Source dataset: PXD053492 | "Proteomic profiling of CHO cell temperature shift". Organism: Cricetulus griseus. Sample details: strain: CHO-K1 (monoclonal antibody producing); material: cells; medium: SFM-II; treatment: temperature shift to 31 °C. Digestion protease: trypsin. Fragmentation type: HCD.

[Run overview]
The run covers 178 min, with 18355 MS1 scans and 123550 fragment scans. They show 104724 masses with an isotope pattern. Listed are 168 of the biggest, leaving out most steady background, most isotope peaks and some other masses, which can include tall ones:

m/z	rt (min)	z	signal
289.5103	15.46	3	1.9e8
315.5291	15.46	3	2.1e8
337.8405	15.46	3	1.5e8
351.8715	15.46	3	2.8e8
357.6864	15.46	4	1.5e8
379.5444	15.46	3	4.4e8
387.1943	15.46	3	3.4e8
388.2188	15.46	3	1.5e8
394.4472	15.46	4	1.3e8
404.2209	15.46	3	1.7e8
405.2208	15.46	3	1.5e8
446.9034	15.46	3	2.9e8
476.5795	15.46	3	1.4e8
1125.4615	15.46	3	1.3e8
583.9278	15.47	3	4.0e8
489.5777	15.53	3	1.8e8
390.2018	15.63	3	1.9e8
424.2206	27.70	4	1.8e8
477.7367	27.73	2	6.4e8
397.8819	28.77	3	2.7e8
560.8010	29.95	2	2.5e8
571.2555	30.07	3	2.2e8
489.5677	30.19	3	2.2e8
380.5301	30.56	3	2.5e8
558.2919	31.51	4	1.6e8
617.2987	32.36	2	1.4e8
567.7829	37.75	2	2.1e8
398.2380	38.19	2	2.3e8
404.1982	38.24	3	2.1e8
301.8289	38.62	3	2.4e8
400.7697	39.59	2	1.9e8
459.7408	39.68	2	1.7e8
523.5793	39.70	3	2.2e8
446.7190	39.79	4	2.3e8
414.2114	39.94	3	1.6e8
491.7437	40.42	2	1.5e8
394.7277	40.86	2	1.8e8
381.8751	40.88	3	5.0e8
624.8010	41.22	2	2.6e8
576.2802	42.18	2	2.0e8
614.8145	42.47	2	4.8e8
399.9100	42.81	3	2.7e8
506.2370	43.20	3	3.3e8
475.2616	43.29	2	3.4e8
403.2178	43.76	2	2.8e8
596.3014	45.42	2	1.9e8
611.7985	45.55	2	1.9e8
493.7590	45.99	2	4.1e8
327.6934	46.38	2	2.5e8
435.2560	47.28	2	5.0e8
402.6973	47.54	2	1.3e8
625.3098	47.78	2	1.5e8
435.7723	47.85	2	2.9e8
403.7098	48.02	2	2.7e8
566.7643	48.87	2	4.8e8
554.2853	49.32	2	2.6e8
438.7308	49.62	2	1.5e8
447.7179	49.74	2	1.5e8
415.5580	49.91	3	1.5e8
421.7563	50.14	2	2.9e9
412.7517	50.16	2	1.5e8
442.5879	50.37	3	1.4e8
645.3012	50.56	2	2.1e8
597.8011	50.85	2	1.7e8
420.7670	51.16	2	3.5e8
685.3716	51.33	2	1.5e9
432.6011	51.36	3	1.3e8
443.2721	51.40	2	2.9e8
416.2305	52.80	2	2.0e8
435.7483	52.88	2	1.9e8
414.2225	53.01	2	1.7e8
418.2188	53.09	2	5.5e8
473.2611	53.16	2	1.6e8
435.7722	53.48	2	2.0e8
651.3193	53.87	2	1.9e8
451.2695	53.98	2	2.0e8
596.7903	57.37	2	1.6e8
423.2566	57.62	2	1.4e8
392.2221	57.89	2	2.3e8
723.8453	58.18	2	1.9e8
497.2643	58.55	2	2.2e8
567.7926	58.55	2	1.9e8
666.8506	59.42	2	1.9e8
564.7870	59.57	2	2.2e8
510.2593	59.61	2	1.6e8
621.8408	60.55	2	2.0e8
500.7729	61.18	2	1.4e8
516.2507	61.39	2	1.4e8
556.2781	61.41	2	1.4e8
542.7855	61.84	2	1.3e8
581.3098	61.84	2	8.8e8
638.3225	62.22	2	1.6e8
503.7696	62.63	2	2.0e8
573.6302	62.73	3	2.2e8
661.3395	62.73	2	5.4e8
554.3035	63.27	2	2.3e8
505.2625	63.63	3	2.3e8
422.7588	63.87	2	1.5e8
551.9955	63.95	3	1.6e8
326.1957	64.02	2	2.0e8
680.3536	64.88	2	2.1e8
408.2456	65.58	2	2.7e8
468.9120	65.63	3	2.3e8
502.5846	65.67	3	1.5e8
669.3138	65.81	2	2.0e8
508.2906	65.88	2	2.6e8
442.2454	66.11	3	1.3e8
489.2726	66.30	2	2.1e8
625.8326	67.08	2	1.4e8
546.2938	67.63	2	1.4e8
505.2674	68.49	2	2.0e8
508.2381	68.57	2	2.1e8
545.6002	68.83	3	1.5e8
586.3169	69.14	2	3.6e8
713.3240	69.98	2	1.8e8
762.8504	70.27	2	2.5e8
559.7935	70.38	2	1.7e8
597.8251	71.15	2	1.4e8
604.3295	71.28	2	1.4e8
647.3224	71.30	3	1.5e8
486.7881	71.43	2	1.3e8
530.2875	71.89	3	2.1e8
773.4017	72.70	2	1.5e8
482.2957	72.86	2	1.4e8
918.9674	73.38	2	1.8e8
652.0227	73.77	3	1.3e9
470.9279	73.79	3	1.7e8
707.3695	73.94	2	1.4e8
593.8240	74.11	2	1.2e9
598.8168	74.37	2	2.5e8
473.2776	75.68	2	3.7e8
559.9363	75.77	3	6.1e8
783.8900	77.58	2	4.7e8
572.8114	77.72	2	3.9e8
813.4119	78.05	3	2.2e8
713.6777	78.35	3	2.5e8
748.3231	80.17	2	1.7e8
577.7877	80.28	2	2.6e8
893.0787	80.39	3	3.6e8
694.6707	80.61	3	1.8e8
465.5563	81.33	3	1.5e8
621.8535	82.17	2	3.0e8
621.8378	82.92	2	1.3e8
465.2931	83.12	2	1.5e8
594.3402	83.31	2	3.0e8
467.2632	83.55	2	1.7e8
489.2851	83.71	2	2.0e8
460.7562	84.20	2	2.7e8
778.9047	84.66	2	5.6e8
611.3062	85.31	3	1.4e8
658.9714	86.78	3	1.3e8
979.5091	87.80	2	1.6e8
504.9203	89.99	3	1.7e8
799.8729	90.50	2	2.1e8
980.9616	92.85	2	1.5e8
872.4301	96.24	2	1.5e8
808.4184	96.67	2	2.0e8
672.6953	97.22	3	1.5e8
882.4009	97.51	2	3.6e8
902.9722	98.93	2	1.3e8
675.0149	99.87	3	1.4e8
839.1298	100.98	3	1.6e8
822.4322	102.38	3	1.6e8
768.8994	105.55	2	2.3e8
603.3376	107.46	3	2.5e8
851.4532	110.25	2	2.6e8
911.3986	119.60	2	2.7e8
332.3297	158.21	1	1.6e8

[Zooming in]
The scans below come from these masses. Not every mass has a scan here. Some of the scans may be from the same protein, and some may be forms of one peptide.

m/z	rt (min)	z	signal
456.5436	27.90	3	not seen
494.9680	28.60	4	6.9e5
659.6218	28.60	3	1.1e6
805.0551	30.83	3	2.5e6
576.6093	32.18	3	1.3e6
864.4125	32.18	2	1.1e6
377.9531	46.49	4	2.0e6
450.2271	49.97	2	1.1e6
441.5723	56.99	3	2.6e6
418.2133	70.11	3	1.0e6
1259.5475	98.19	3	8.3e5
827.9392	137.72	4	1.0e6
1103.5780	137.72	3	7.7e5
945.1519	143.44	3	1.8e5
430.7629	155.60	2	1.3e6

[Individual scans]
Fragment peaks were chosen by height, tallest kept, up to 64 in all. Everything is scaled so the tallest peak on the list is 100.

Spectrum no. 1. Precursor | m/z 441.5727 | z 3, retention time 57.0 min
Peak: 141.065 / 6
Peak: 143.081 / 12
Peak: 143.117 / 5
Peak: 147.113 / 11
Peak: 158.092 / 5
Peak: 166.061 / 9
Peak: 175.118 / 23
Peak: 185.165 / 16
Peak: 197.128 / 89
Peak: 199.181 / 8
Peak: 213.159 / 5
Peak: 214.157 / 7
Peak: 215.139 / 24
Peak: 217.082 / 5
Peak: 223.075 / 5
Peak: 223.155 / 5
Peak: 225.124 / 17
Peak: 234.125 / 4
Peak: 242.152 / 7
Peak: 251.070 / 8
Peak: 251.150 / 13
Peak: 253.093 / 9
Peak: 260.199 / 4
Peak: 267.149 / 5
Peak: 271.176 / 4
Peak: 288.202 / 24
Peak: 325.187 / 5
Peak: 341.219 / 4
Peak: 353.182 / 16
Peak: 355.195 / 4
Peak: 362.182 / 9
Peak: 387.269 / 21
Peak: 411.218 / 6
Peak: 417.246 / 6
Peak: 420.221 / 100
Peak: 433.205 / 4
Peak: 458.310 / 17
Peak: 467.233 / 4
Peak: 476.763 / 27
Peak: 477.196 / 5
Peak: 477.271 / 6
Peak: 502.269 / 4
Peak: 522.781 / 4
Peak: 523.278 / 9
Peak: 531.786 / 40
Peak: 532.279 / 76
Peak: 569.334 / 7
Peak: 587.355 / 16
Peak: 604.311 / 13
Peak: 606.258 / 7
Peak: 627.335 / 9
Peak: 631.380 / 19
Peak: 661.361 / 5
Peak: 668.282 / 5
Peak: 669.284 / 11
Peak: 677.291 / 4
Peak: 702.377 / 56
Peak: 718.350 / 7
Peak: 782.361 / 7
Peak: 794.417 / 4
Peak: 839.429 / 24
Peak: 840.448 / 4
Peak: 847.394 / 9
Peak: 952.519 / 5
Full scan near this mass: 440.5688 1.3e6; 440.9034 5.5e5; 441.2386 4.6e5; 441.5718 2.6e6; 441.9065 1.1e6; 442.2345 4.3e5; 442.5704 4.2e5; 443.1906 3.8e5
First choice: ELQIHDEAVLR (confident, 99%)
Source protein: FERM domain-containing protein 8 (LOC100768591, A0A9J7JLL3)
Fragment assignments: 420.221 -> y7²⁺; 532.279 -> y9-NH3²⁺; 702.377 -> y6; 531.786 -> y9-H2O²⁺; 476.763 -> y8²⁺; 288.202 -> y2; 839.429 -> y7; 215.139 -> a2; 175.118 -> y1; 387.269 -> y3; 225.124 -> b2-H2O; 458.310 -> y4; 353.182 -> b3-H2O; 587.355 -> y5; 185.165 -> int VL-CO; 251.150 -> int IH; 604.311 -> b5-NH3; 847.394 -> b7-H2O; 253.093 -> int HD; 718.350 -> b6-H2O; 569.334 -> y5-H2O; 411.218 -> y7-H2O²⁺; 158.092 -> y1-NH3; 223.155 -> int IH-CO; 952.519 -> y8; 213.159 -> int VL; 433.205 -> b7²⁺; 271.176 -> y2-NH3

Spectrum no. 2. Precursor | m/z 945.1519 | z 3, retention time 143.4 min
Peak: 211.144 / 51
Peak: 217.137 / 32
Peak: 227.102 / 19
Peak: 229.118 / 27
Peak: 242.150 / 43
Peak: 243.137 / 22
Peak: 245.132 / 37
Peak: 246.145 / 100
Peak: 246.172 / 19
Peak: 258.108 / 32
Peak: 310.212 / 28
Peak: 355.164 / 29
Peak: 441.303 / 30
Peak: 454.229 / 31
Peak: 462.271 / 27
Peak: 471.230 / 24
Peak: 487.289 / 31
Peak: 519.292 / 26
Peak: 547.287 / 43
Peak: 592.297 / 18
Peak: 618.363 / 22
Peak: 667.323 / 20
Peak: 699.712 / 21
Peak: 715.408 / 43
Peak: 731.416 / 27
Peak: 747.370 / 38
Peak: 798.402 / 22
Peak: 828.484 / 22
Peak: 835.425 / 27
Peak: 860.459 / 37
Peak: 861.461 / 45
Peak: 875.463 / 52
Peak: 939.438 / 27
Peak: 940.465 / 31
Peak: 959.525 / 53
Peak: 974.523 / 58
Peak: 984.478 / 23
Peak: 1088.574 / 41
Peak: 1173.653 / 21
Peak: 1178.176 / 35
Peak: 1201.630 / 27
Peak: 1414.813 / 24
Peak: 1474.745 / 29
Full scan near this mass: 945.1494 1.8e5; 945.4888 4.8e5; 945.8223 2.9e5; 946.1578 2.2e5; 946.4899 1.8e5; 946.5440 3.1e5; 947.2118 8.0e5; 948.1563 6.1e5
First choice: unidentified

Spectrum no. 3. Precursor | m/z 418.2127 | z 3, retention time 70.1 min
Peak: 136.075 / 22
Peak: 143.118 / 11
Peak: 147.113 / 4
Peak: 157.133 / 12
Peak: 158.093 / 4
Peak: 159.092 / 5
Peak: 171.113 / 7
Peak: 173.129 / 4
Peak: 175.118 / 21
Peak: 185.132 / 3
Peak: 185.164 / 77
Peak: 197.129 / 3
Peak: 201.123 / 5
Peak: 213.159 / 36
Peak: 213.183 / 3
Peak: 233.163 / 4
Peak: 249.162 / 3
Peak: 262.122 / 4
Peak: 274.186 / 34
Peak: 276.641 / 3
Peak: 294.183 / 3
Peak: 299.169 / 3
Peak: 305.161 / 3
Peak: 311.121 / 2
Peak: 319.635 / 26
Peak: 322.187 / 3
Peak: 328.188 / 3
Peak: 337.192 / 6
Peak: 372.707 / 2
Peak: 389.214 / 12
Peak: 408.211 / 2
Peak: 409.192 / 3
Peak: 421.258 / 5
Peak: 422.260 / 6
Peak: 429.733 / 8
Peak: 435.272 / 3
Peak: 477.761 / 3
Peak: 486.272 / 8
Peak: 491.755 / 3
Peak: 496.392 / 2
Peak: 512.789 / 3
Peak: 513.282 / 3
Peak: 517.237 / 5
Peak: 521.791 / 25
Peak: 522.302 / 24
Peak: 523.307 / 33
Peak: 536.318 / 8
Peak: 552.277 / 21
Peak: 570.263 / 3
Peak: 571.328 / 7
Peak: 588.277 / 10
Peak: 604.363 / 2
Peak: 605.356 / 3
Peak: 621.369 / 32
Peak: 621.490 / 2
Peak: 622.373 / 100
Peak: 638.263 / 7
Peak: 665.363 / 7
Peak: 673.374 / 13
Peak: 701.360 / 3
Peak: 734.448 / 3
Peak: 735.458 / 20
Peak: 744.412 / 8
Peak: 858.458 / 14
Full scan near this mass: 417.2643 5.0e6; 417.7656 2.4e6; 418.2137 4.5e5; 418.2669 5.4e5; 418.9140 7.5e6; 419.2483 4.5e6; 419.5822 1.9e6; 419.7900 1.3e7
First choice: DKWSALYDVR (confident, 99%)
Source protein: Ubiquitin-conjugating enzyme E2 C (Ube2c, A0A3L7HCU2)
Fragment assignments: 274.186 -> y2; 136.075 -> imm(Y); 552.277 -> y4; 175.118 -> y1; 389.214 -> y3; 588.277 -> b5; 665.363 -> y5; 159.092 -> imm(W); 517.237 -> b4; 158.093 -> y1-NH3; 701.360 -> b6; 276.641 -> y4²⁺; 570.263 -> b5-H2O
Likely also present: IVALNAHTFLR, charge 3, m/z 418.91; its peaks: 213.159 -> b2; 435.272 -> y3; 536.318 -> y4; 673.374 -> y5; 744.412 -> y6; 858.458 -> y7

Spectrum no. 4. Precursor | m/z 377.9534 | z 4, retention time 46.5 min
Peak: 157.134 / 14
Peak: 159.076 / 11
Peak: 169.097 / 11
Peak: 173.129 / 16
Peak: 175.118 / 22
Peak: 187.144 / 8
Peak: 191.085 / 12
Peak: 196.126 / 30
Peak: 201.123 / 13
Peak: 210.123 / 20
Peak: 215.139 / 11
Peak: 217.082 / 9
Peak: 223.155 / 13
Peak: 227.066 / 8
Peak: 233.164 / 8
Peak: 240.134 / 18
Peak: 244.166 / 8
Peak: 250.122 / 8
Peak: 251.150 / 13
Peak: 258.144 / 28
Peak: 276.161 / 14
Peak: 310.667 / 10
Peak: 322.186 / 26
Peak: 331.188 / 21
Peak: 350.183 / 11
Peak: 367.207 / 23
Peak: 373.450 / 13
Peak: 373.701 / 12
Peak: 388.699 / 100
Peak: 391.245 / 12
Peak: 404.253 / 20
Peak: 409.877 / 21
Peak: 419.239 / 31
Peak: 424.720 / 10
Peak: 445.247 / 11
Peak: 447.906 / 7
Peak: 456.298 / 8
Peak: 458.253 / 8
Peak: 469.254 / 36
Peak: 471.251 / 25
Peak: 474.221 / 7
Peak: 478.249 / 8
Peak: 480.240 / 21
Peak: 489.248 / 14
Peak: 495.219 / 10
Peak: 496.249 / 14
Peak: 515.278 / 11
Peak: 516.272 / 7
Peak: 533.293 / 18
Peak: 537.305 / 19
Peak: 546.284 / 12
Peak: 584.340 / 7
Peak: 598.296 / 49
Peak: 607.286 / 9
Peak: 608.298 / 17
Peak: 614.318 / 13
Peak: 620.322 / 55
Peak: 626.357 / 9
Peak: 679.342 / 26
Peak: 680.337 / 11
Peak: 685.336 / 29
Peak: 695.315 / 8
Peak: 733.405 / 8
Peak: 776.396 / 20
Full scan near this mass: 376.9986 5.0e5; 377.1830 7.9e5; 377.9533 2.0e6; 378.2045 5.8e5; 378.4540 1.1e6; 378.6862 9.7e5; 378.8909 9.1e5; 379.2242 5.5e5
First choice: PALHIEDLSEKEK (confident, 99%)
Source protein: Guanine nucleotide-binding protein subunit gamma (Gng11, G3GXI4)
Fragment assignments: 388.699 -> b7²⁺; 620.322 -> y5; 419.239 -> b4; 258.144 -> y2-H2O; 322.186 -> b6-H2O²⁺; 471.251 -> y12³⁺; 367.207 -> y6²⁺; 331.188 -> b6²⁺; 480.240 -> y8-H2O²⁺; 409.877 -> y10³⁺; 776.396 -> b7; 404.253 -> y3; 210.123 -> b4²⁺; 533.293 -> y4; 173.129 -> int LS-CO; 276.161 -> y2; 489.248 -> y8²⁺; 251.150 -> int LH; 373.450 -> precursor-H2O⁴⁺; 223.155 -> int LH-CO; 201.123 -> int LS; 614.318 -> y10²⁺; 373.701 -> precursor-NH3⁴⁺; 391.245 -> a4; 169.097 -> b2; 515.278 -> y4-H2O; 445.247 -> b8²⁺; 310.667 -> y5²⁺; 495.219 -> int HIED; 424.720 -> y7²⁺; 217.082 -> int SE; 733.405 -> y6; 474.221 -> int SEKE; 516.272 -> y4-NH3

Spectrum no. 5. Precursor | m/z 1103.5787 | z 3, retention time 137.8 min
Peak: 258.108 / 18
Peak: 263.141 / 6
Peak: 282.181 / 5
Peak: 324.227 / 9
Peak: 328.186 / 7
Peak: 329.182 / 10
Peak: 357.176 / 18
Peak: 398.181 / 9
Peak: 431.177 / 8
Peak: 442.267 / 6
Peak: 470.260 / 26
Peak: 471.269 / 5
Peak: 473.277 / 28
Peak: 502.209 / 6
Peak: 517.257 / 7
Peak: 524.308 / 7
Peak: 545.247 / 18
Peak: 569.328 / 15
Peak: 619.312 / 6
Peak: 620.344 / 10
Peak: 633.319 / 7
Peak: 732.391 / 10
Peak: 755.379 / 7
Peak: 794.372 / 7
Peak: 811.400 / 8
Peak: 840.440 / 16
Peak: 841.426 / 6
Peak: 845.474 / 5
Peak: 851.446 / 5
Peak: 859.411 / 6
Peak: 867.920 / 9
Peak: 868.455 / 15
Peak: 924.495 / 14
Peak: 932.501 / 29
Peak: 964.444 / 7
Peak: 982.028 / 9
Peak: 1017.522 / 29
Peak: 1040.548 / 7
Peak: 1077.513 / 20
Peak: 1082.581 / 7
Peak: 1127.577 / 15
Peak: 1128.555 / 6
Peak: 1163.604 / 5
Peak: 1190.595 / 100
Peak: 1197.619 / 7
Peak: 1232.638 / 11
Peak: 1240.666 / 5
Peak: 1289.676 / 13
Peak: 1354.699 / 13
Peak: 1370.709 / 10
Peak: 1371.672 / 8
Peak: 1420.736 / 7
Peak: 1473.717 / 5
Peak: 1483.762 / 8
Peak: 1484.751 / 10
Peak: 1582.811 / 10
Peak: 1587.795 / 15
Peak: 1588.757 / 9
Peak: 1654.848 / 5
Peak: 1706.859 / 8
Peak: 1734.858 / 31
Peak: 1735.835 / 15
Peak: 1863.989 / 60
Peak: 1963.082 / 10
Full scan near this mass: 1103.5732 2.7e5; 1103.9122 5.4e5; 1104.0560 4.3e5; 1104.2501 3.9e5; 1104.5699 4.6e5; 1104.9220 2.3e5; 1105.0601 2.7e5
First choice: AADVLVYLADDTVVPLAVENLSSISAQELHR (confident, 99%)
Source protein: FERM domain-containing protein 8 (LOC100768591, A0A9J7JLL3)
Fragment assignments: 1863.989 -> y17; 932.501 -> y17²⁺; 470.260 -> b5; 357.176 -> b4; 258.108 -> b3; 840.440 -> y7; 1127.577 -> y10; 569.328 -> b6; 1354.699 -> y12; 1232.638 -> y23²⁺; 732.391 -> b7; 329.182 -> a4; 1370.709 -> y25²⁺; 1582.811 -> y14; 982.028 -> y18²⁺; 1483.762 -> y13; 431.177 -> int DDTV; 1040.548 -> y9; 328.186 -> int DVL; 1128.555 -> b11-H2O; 442.267 -> a5; 1240.666 -> y11; 282.181 -> int PLA; 845.474 -> b8

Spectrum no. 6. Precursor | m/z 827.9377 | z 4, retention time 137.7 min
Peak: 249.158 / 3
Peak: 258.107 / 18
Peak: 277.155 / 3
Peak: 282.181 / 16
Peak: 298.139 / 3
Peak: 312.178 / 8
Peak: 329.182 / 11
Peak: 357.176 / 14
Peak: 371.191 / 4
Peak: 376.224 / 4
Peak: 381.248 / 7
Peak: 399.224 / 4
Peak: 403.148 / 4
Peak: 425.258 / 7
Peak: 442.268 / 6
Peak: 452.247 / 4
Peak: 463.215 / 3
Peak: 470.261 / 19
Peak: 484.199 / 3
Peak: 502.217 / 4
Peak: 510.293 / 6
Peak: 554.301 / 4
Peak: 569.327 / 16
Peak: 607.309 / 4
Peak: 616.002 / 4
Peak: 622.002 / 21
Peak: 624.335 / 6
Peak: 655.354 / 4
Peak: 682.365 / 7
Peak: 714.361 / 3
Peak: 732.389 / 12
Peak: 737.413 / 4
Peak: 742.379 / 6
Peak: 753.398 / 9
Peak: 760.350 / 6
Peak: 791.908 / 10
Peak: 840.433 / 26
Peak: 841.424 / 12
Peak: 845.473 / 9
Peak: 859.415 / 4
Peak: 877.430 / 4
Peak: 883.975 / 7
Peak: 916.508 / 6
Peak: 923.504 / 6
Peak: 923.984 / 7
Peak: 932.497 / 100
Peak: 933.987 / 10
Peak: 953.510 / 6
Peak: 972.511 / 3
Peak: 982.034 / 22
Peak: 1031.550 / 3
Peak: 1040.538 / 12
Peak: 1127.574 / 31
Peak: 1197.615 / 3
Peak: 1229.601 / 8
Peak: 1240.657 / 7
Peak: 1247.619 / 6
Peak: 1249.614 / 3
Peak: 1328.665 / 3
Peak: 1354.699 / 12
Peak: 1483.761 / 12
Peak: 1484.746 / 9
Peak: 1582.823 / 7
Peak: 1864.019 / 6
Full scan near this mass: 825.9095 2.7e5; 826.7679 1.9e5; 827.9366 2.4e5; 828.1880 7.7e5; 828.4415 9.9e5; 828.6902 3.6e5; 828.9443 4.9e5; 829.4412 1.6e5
The same neutral mass as scan 5, in a different charge state and at about the same time. Recurring here: that scan's y10, y11, y12, y13, y14, y17, y17²⁺ and y18²⁺.
First choice: AADVLVYLADDTVVPLAVENLSSISAQELHR (confident, 99%)
Source protein: FERM domain-containing protein 8 (LOC100768591, A0A9J7JLL3)
Fragment assignments: 932.497 -> y17²⁺; 1127.574 -> y10; 840.433 -> y7; 982.034 -> y18²⁺; 622.002 -> y17³⁺; 470.261 -> b5; 258.107 -> b3; 569.327 -> b6; 282.181 -> int PLA; 357.176 -> b4; 1354.699 -> y12; 1483.761 -> y13; 732.389 -> b7; 1040.538 -> y9; 329.182 -> a4; 791.908 -> y14²⁺; 845.473 -> b8; 753.398 -> y6; 312.178 -> y2; 1229.601 -> b12-H2O; 1240.657 -> y11; 923.984 -> y17-NH3²⁺; 682.365 -> y5; 883.975 -> y16²⁺; 1582.823 -> y14; 381.248 -> int VPLA; 425.258 -> y3; 916.508 -> b9; 742.379 -> y13²⁺; 953.510 -> y8; 442.268 -> a5; 510.293 -> int PLAVE; 624.335 -> int PLAVEN; 923.504 -> y17-H2O²⁺; 1247.619 -> b12; 1864.019 -> y17; 376.224 -> int LVY; 554.301 -> y4; 371.191 -> int QEL; 452.247 -> y12³⁺; 399.224 -> int ADVL; 403.148 -> int ADDT; 277.155 -> int YL; 249.158 -> int YL-CO; 463.215 -> int YLAD; 1031.550 -> b10; 1328.665 -> b13-H2O

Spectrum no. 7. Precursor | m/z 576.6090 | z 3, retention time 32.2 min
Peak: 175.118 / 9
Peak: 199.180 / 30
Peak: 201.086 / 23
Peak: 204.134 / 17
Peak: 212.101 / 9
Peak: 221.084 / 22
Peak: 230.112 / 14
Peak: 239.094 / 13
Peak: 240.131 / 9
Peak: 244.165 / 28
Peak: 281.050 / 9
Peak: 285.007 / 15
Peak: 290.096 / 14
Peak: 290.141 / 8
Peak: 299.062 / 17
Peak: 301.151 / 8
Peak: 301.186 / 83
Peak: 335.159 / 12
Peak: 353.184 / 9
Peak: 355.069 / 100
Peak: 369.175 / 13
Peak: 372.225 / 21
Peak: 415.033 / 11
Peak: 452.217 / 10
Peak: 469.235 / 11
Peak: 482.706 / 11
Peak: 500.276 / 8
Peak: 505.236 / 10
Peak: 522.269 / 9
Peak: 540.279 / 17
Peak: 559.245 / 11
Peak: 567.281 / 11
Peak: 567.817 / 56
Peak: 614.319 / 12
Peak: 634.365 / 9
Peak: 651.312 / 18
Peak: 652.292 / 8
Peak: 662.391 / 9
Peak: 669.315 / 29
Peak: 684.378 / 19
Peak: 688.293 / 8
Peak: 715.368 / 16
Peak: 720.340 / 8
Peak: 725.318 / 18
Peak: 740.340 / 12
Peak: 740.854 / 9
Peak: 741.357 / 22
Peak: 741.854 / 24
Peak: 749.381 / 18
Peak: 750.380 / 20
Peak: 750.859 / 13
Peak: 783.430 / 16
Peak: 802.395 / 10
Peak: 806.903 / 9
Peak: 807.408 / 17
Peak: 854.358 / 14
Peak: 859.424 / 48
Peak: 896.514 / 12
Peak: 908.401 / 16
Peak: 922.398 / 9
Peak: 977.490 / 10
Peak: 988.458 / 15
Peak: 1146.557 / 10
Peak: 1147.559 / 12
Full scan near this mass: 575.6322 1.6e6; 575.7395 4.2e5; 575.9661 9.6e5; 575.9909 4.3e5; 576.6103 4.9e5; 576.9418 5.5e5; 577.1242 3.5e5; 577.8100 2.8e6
First choice: QTAPAAEAEGSTNQAPGK (confident, 99%)
Source protein: Alpha-taxilin (Txlna, G3H949)
Fragment assignments: 301.186 -> y3; 859.424 -> y9; 669.315 -> b7; 741.854 -> y16-NH3²⁺ 13C; 741.357 -> y16-NH3²⁺; 372.225 -> y4; 651.312 -> b7-H2O; 204.134 -> y2; 540.279 -> b6; 715.368 -> y7; 908.401 -> b10-H2O; 988.458 -> y10; 230.112 -> b2; 369.175 -> int PAAE; 614.319 -> y6; 740.340 -> b8; 469.235 -> b5; 452.217 -> b5-NH3; 802.395 -> y8; 240.131 -> int APA; 212.101 -> b2-H2O; 522.269 -> b6-H2O; 740.854 -> y16-H2O²⁺; 500.276 -> y5; 652.292 -> b7-NH3; 301.151 -> b3

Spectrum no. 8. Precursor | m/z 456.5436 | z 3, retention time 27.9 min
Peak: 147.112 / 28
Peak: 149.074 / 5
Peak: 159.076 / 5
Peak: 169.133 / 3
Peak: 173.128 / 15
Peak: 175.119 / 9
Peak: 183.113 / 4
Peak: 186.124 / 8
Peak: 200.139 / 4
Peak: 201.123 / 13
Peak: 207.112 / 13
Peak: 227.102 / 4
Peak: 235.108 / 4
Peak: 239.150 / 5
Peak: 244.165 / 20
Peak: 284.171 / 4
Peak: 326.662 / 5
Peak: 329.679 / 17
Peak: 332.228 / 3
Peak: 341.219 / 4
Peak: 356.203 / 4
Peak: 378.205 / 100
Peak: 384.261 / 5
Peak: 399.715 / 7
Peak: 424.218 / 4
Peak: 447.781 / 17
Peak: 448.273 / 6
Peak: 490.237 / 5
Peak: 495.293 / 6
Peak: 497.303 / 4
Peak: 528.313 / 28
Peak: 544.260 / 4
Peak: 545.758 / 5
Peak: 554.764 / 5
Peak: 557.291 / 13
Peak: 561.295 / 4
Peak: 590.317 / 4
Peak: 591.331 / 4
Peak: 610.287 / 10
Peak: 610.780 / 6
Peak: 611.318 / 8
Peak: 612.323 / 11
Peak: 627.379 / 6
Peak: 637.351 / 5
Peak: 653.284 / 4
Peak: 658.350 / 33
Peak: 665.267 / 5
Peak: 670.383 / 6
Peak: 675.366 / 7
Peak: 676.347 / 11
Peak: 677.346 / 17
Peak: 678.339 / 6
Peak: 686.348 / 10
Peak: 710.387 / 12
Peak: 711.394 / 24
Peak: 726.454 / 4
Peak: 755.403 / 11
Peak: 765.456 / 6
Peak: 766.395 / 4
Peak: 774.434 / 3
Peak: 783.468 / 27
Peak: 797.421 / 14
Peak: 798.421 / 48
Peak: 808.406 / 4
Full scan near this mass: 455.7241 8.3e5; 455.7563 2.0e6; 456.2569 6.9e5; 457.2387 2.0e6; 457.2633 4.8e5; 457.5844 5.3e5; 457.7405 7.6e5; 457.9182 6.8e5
First choice: MQEDLC(cam)HVAHK (probable, 90%)
Source protein: Oxysterol-binding protein (Osbpl3, A0A8C2MEM6)
Fragment assignments: 147.112 -> y1; 610.287 -> y10-NH3²⁺; 490.237 -> y8²⁺; 545.758 -> y9-H2O²⁺; 554.764 -> y9²⁺; 284.171 -> y2; 591.331 -> y5; 424.218 -> y7-NH3²⁺
Likely also present: KGVVPGGGLK, charge 2, m/z 456.28; its peaks: 186.124 -> b2; 384.261 -> b4; 528.313 -> y6; 627.379 -> y7; 726.454 -> y8; 765.456 -> b9; 783.468 -> y9

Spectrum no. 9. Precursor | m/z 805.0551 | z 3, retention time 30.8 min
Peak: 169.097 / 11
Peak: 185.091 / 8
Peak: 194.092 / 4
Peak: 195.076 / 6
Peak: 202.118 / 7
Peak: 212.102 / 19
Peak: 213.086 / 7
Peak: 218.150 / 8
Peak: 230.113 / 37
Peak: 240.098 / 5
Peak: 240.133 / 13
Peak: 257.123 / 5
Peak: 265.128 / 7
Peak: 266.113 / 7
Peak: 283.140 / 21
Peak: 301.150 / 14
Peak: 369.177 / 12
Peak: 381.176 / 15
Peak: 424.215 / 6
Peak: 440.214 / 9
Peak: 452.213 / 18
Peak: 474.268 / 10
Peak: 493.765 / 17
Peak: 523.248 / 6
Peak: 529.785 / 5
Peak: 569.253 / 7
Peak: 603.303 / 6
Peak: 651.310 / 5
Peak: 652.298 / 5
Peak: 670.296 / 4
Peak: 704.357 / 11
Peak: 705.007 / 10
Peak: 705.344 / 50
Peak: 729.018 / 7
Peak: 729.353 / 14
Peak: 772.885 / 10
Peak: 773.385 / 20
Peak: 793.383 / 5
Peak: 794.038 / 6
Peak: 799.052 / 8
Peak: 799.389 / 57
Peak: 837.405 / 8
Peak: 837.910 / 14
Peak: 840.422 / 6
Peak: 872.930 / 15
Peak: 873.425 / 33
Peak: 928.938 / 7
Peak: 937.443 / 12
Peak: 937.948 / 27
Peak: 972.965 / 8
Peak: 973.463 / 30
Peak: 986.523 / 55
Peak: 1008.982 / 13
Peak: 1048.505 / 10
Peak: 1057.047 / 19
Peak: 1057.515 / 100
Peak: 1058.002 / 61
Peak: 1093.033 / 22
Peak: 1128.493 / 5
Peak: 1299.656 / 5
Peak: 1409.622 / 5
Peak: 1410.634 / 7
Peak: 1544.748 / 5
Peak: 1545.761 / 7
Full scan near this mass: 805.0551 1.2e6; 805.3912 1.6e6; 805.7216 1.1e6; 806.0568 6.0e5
Compared with scan 7, the neutral mass is about 685.34 Da heavier. Recurring here: that scan's b2 and b3. Moved by the same mass: that scan's y3 to 986.523 (y10 here), y6 to 1299.656 (y13 here), y9 to 1544.748 (y16 here).
First choice: QTAPAAEAEGSTNQAPGKTEGAQAK (confident, 99%)
Source protein: Alpha-taxilin (Txlna, G3H949)
Fragment assignments: 799.389 -> precursor-NH3³⁺; 986.523 -> y10; 230.113 -> b2; 937.948 -> y19²⁺ 13C; 283.140 -> b3-H2O; 212.102 -> b2-H2O; 452.213 -> b5-NH3; 493.765 -> y10²⁺; 381.176 -> b4-NH3; 872.930 -> y18²⁺; 837.910 -> y17²⁺ 13C; 301.150 -> b3; 240.133 -> int APA; 937.443 -> y19²⁺; 369.177 -> int PAAE; 169.097 -> int AP; 704.357 -> y7; 772.885 -> y16²⁺; 1048.505 -> y22-NH3²⁺; 705.007 -> y22³⁺; 474.268 -> y5; 440.214 -> int PAAEA; 218.150 -> y2; 799.052 -> precursor-H2O³⁺; 837.405 -> y17²⁺; 972.965 -> y20²⁺; 928.938 -> y19-NH3²⁺; 202.118 -> a2; 569.253 -> int PAAEAE; 213.086 -> b2-NH3; 1545.761 -> y16 13C; 1410.634 -> b15-H2O 13C; 523.248 -> b6-NH3; 603.303 -> y6; 651.310 -> b7-H2O; 1544.748 -> y16; 1299.656 -> y13; 1409.622 -> b15-H2O; 257.123 -> int GAQ; 652.298 -> b7-NH3

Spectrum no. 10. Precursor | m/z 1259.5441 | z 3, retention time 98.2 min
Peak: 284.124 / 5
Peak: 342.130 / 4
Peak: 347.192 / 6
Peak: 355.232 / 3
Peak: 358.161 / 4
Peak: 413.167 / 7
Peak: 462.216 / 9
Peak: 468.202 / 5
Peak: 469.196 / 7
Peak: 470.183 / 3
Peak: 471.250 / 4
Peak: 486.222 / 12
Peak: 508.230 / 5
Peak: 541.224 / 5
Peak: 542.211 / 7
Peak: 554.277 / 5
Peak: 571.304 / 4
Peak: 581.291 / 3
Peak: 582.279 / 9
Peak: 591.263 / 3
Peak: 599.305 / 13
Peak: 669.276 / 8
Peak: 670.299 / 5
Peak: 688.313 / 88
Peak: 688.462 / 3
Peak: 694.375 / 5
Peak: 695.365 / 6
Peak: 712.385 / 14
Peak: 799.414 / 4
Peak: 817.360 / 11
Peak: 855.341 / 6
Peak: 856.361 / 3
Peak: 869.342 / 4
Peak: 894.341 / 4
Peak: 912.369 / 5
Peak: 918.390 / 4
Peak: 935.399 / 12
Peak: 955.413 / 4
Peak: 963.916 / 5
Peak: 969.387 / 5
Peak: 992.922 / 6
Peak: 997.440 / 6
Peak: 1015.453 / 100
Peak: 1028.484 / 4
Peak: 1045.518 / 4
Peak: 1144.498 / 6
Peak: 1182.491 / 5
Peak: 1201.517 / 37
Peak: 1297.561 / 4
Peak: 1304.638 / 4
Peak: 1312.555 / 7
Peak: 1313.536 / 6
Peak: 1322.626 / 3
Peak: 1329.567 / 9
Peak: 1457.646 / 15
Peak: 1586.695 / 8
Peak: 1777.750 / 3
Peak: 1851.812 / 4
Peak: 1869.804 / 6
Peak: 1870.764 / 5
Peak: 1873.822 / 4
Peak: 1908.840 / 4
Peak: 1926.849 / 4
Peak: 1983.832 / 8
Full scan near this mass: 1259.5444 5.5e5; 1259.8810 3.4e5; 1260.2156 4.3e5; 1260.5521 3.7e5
First choice: QLEDILSTYC(cam)VDNNQGGPGEEGAQGEPTEPEDAEK (confident, 99%)
Source protein: Alpha-taxilin (Txlna, G3H949)
Fragment assignments: 1015.453 -> y9; 688.313 -> y6; 1201.517 -> y11; 1457.646 -> y14; 712.385 -> b6; 599.305 -> b5; 935.399 -> y18²⁺; 486.222 -> b4; 817.360 -> y7; 582.279 -> b5-NH3; 462.216 -> y4; 1329.567 -> y12; 1983.832 -> y20; 1586.695 -> y15; 542.211 -> int PEDAE; 1312.555 -> y12-NH3; 469.196 -> b4-NH3; 413.167 -> int PGEE; 997.440 -> y9-H2O; 347.192 -> y3; 695.365 -> b6-NH3; 1144.498 -> y10; 1869.804 -> y18; 963.916 -> y19²⁺; 670.299 -> y6-H2O; 694.375 -> b6-H2O; 284.124 -> int PGE; 541.224 -> int PGEEGA; 468.202 -> b4-H2O; 508.230 -> y9²⁺; 1045.518 -> b9-H2O; 571.304 -> a5; 1304.638 -> b11-H2O; 1908.840 -> y19-H2O; 955.413 -> y19-NH3²⁺; 1926.849 -> y19; 358.161 -> int LED; 1851.812 -> y18-H2O; 799.414 -> b7; 918.390 -> y8; 342.130 -> int PED; 1322.626 -> b11; 581.291 -> b5-H2O; 591.263 -> y5

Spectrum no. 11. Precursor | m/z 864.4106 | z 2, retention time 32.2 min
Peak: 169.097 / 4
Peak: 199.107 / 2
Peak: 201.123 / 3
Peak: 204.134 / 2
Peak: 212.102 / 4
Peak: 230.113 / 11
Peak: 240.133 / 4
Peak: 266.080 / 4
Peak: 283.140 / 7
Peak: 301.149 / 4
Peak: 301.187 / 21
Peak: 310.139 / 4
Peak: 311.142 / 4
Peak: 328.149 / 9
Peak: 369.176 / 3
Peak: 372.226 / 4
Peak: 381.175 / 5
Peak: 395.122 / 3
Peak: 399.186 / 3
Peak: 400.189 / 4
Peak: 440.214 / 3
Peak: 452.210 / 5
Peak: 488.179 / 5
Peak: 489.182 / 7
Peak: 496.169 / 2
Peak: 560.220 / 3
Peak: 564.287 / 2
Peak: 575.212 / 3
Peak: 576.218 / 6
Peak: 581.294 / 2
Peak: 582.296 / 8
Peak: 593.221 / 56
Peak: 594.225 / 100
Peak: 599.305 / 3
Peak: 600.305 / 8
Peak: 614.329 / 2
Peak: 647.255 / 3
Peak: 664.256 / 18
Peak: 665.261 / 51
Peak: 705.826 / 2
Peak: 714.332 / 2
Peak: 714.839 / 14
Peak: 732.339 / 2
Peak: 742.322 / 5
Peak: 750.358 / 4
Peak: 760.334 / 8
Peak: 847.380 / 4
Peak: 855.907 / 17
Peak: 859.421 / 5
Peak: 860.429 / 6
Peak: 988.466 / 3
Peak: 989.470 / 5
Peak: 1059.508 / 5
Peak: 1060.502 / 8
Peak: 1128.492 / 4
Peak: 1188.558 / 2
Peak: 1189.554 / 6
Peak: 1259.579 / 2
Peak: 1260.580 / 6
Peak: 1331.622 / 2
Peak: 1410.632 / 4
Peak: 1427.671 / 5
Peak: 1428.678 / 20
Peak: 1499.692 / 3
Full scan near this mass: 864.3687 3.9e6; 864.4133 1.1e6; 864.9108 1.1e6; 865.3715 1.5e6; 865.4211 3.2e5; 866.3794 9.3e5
Same neutral mass as scan 7, at another charge and at about the same time. The peaks in common include that scan's b2, b3, y2, y3, y4, y6, y9 and y10.
First choice: QTAPAAEAEGSTNQAPGK (confident, 99%)
Source protein: Alpha-taxilin (Txlna, G3H949)
Fragment assignments: 301.187 -> y3; 855.907 -> precursor-NH3²⁺; 230.113 -> b2; 283.140 -> b3-H2O; 859.421 -> y9; 381.175 -> b4-NH3; 1427.671 -> y15; 452.210 -> b5-NH3; 1059.508 -> y11; 240.133 -> int APA; 212.102 -> b2-H2O; 372.226 -> y4; 1410.632 -> b15-NH3; 301.149 -> b3; 369.176 -> int PAAE; 988.466 -> y10; 440.214 -> int PAAEA; 714.332 -> y15²⁺; 1188.558 -> y12; 204.134 -> y2; 1259.579 -> y13; 614.329 -> y6; 705.826 -> y15-NH3²⁺

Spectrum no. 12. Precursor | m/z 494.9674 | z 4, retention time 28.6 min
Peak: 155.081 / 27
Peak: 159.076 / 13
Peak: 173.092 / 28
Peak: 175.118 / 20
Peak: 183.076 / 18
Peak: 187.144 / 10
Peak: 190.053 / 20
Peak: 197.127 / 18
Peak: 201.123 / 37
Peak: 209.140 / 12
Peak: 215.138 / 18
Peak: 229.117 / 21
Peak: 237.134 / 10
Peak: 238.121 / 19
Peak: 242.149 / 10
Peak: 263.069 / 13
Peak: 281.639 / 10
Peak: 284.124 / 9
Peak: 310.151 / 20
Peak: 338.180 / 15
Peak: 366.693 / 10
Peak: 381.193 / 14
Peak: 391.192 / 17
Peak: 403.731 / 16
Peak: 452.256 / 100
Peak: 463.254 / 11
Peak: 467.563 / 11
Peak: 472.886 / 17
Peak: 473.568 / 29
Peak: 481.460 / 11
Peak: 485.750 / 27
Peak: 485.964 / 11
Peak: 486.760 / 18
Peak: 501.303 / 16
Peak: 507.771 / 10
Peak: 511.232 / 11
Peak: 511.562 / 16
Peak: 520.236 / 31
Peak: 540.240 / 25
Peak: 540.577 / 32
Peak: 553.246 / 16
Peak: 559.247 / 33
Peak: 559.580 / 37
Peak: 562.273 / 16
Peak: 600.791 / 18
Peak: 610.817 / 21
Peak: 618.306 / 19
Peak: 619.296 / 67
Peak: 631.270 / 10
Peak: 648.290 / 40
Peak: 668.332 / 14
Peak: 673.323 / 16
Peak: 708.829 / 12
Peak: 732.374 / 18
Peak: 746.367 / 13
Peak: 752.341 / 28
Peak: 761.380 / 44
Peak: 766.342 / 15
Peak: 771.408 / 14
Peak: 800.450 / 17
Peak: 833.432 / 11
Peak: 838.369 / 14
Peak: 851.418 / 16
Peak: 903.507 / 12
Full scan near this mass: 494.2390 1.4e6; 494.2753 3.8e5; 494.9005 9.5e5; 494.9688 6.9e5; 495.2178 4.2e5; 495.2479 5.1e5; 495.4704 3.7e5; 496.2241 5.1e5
First choice: EATGSDSEHETTLGSHYR (confident, 99%)
Source protein: FERM domain-containing protein 8 (LOC100768591, A0A9J7JLL3)
Fragment assignments: 619.296 -> y5; 559.580 -> y15³⁺ 13C; 559.247 -> y15³⁺; 540.577 -> y14³⁺ 13C; 173.092 -> a2; 540.240 -> y14³⁺; 175.118 -> y1; 310.151 -> y5²⁺; 238.121 -> y3²⁺; 732.374 -> y6; 183.076 -> b2-H2O; 600.791 -> y10²⁺; 472.886 -> y12³⁺; 562.273 -> y4; 511.562 -> y13³⁺ 13C; 766.342 -> y13²⁺; 338.180 -> y2; 838.369 -> y15²⁺; 708.829 -> y12²⁺; 511.232 -> y13³⁺; 833.432 -> y7; 281.639 -> y4²⁺; 366.693 -> y6²⁺; 284.124 -> b3-H2O

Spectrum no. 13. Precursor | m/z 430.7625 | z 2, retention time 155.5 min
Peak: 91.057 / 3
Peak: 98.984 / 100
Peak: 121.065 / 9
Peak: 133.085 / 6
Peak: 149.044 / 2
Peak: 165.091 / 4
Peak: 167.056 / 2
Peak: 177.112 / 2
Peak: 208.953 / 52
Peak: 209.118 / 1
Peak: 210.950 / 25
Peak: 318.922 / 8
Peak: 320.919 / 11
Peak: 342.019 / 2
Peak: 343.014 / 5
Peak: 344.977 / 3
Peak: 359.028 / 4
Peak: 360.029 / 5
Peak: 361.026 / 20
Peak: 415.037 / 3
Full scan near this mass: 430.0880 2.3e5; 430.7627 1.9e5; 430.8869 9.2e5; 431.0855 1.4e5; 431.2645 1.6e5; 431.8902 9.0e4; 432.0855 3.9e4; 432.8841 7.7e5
First choice: no peptide assigned

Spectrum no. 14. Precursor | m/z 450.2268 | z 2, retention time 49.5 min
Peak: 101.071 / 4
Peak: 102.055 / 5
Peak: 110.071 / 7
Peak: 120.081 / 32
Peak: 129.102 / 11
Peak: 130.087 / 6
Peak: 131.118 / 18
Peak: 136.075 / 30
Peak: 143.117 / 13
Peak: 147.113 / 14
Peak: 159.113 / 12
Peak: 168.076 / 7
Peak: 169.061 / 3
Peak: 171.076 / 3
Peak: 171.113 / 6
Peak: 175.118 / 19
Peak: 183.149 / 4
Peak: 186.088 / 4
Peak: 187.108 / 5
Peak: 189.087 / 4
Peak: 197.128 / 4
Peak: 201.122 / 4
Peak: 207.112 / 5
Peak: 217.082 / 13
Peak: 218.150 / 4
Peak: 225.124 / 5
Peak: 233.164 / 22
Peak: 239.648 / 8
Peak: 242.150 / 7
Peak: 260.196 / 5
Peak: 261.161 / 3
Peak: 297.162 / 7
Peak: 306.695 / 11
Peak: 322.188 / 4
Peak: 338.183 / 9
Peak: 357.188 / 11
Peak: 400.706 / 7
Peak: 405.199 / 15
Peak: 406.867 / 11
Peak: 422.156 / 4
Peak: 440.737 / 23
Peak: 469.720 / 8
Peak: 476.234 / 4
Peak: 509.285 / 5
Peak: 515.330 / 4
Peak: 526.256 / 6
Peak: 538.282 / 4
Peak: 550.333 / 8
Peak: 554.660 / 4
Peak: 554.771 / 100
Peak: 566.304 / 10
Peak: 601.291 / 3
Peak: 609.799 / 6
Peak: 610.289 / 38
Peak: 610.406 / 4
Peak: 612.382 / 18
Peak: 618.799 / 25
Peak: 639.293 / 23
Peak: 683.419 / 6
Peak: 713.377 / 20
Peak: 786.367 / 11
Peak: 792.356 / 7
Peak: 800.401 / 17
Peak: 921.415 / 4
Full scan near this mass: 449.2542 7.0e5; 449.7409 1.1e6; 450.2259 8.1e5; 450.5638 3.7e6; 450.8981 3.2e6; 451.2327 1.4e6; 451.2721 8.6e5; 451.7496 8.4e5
First choice: LFYEEAK (confident, 99%)
Source protein: FERM domain-containing protein 8 (LOC100768591, A0A9J7JLL3)
Fragment assignments: 120.081 -> imm(F); 136.075 -> imm(Y); 639.293 -> y5; 233.164 -> a2; 147.113 -> y1; 786.367 -> y6; 129.102 -> y1-H2O; 130.087 -> y1-NH3; 102.055 -> imm(E); 201.122 -> y2-NH3; 218.150 -> y2; 422.156 -> int YEE; 476.234 -> y4; 261.161 -> b2

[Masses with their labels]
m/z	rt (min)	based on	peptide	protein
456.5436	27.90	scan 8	MQEDLC(cam)HVAHK	Osbpl3
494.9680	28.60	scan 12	EATGSDSEHETTLGSHYR	FERM domain-containing protein 8 (A0A9J7JLL3)
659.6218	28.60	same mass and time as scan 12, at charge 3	EATGSDSEHETTLGSHYR	FERM domain-containing protein 8 (A0A9J7JLL3)
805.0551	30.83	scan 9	QTAPAAEAEGSTNQAPGKTEGAQAK	Txlna
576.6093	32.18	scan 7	QTAPAAEAEGSTNQAPGK	Txlna
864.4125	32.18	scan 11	QTAPAAEAEGSTNQAPGK	Txlna
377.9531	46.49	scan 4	PALHIEDLSEKEK	Gng11
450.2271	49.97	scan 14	LFYEEAK	FERM domain-containing protein 8 (A0A9J7JLL3)
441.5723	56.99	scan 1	ELQIHDEAVLR	FERM domain-containing protein 8 (A0A9J7JLL3)
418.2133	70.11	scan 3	DKWSALYDVR	Ube2c
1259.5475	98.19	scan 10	QLEDILSTYC(cam)VDNNQGGPGEEGAQGEPTEPEDAEK	Txlna
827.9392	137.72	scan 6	AADVLVYLADDTVVPLAVENLSSISAQELHR	FERM domain-containing protein 8 (A0A9J7JLL3)
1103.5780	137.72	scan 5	AADVLVYLADDTVVPLAVENLSSISAQELHR	FERM domain-containing protein 8 (A0A9J7JLL3)
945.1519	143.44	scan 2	unlabelled	-
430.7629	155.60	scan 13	unlabelled	-

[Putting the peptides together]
- Scans 1, 5, 6, 12 and 14: 4 peptides of FERM domain-containing protein 8 (LOC100768591, A0A9J7JLL3). These scans cover residues 29-59, 136-153 and 239-256 of its 466 residues.
- Scans 7, 9, 10 and 11: 3 peptides of Alpha-taxilin (Txlna, G3H949). These scans cover residues 36-60 and 77-111 of its 557 residues.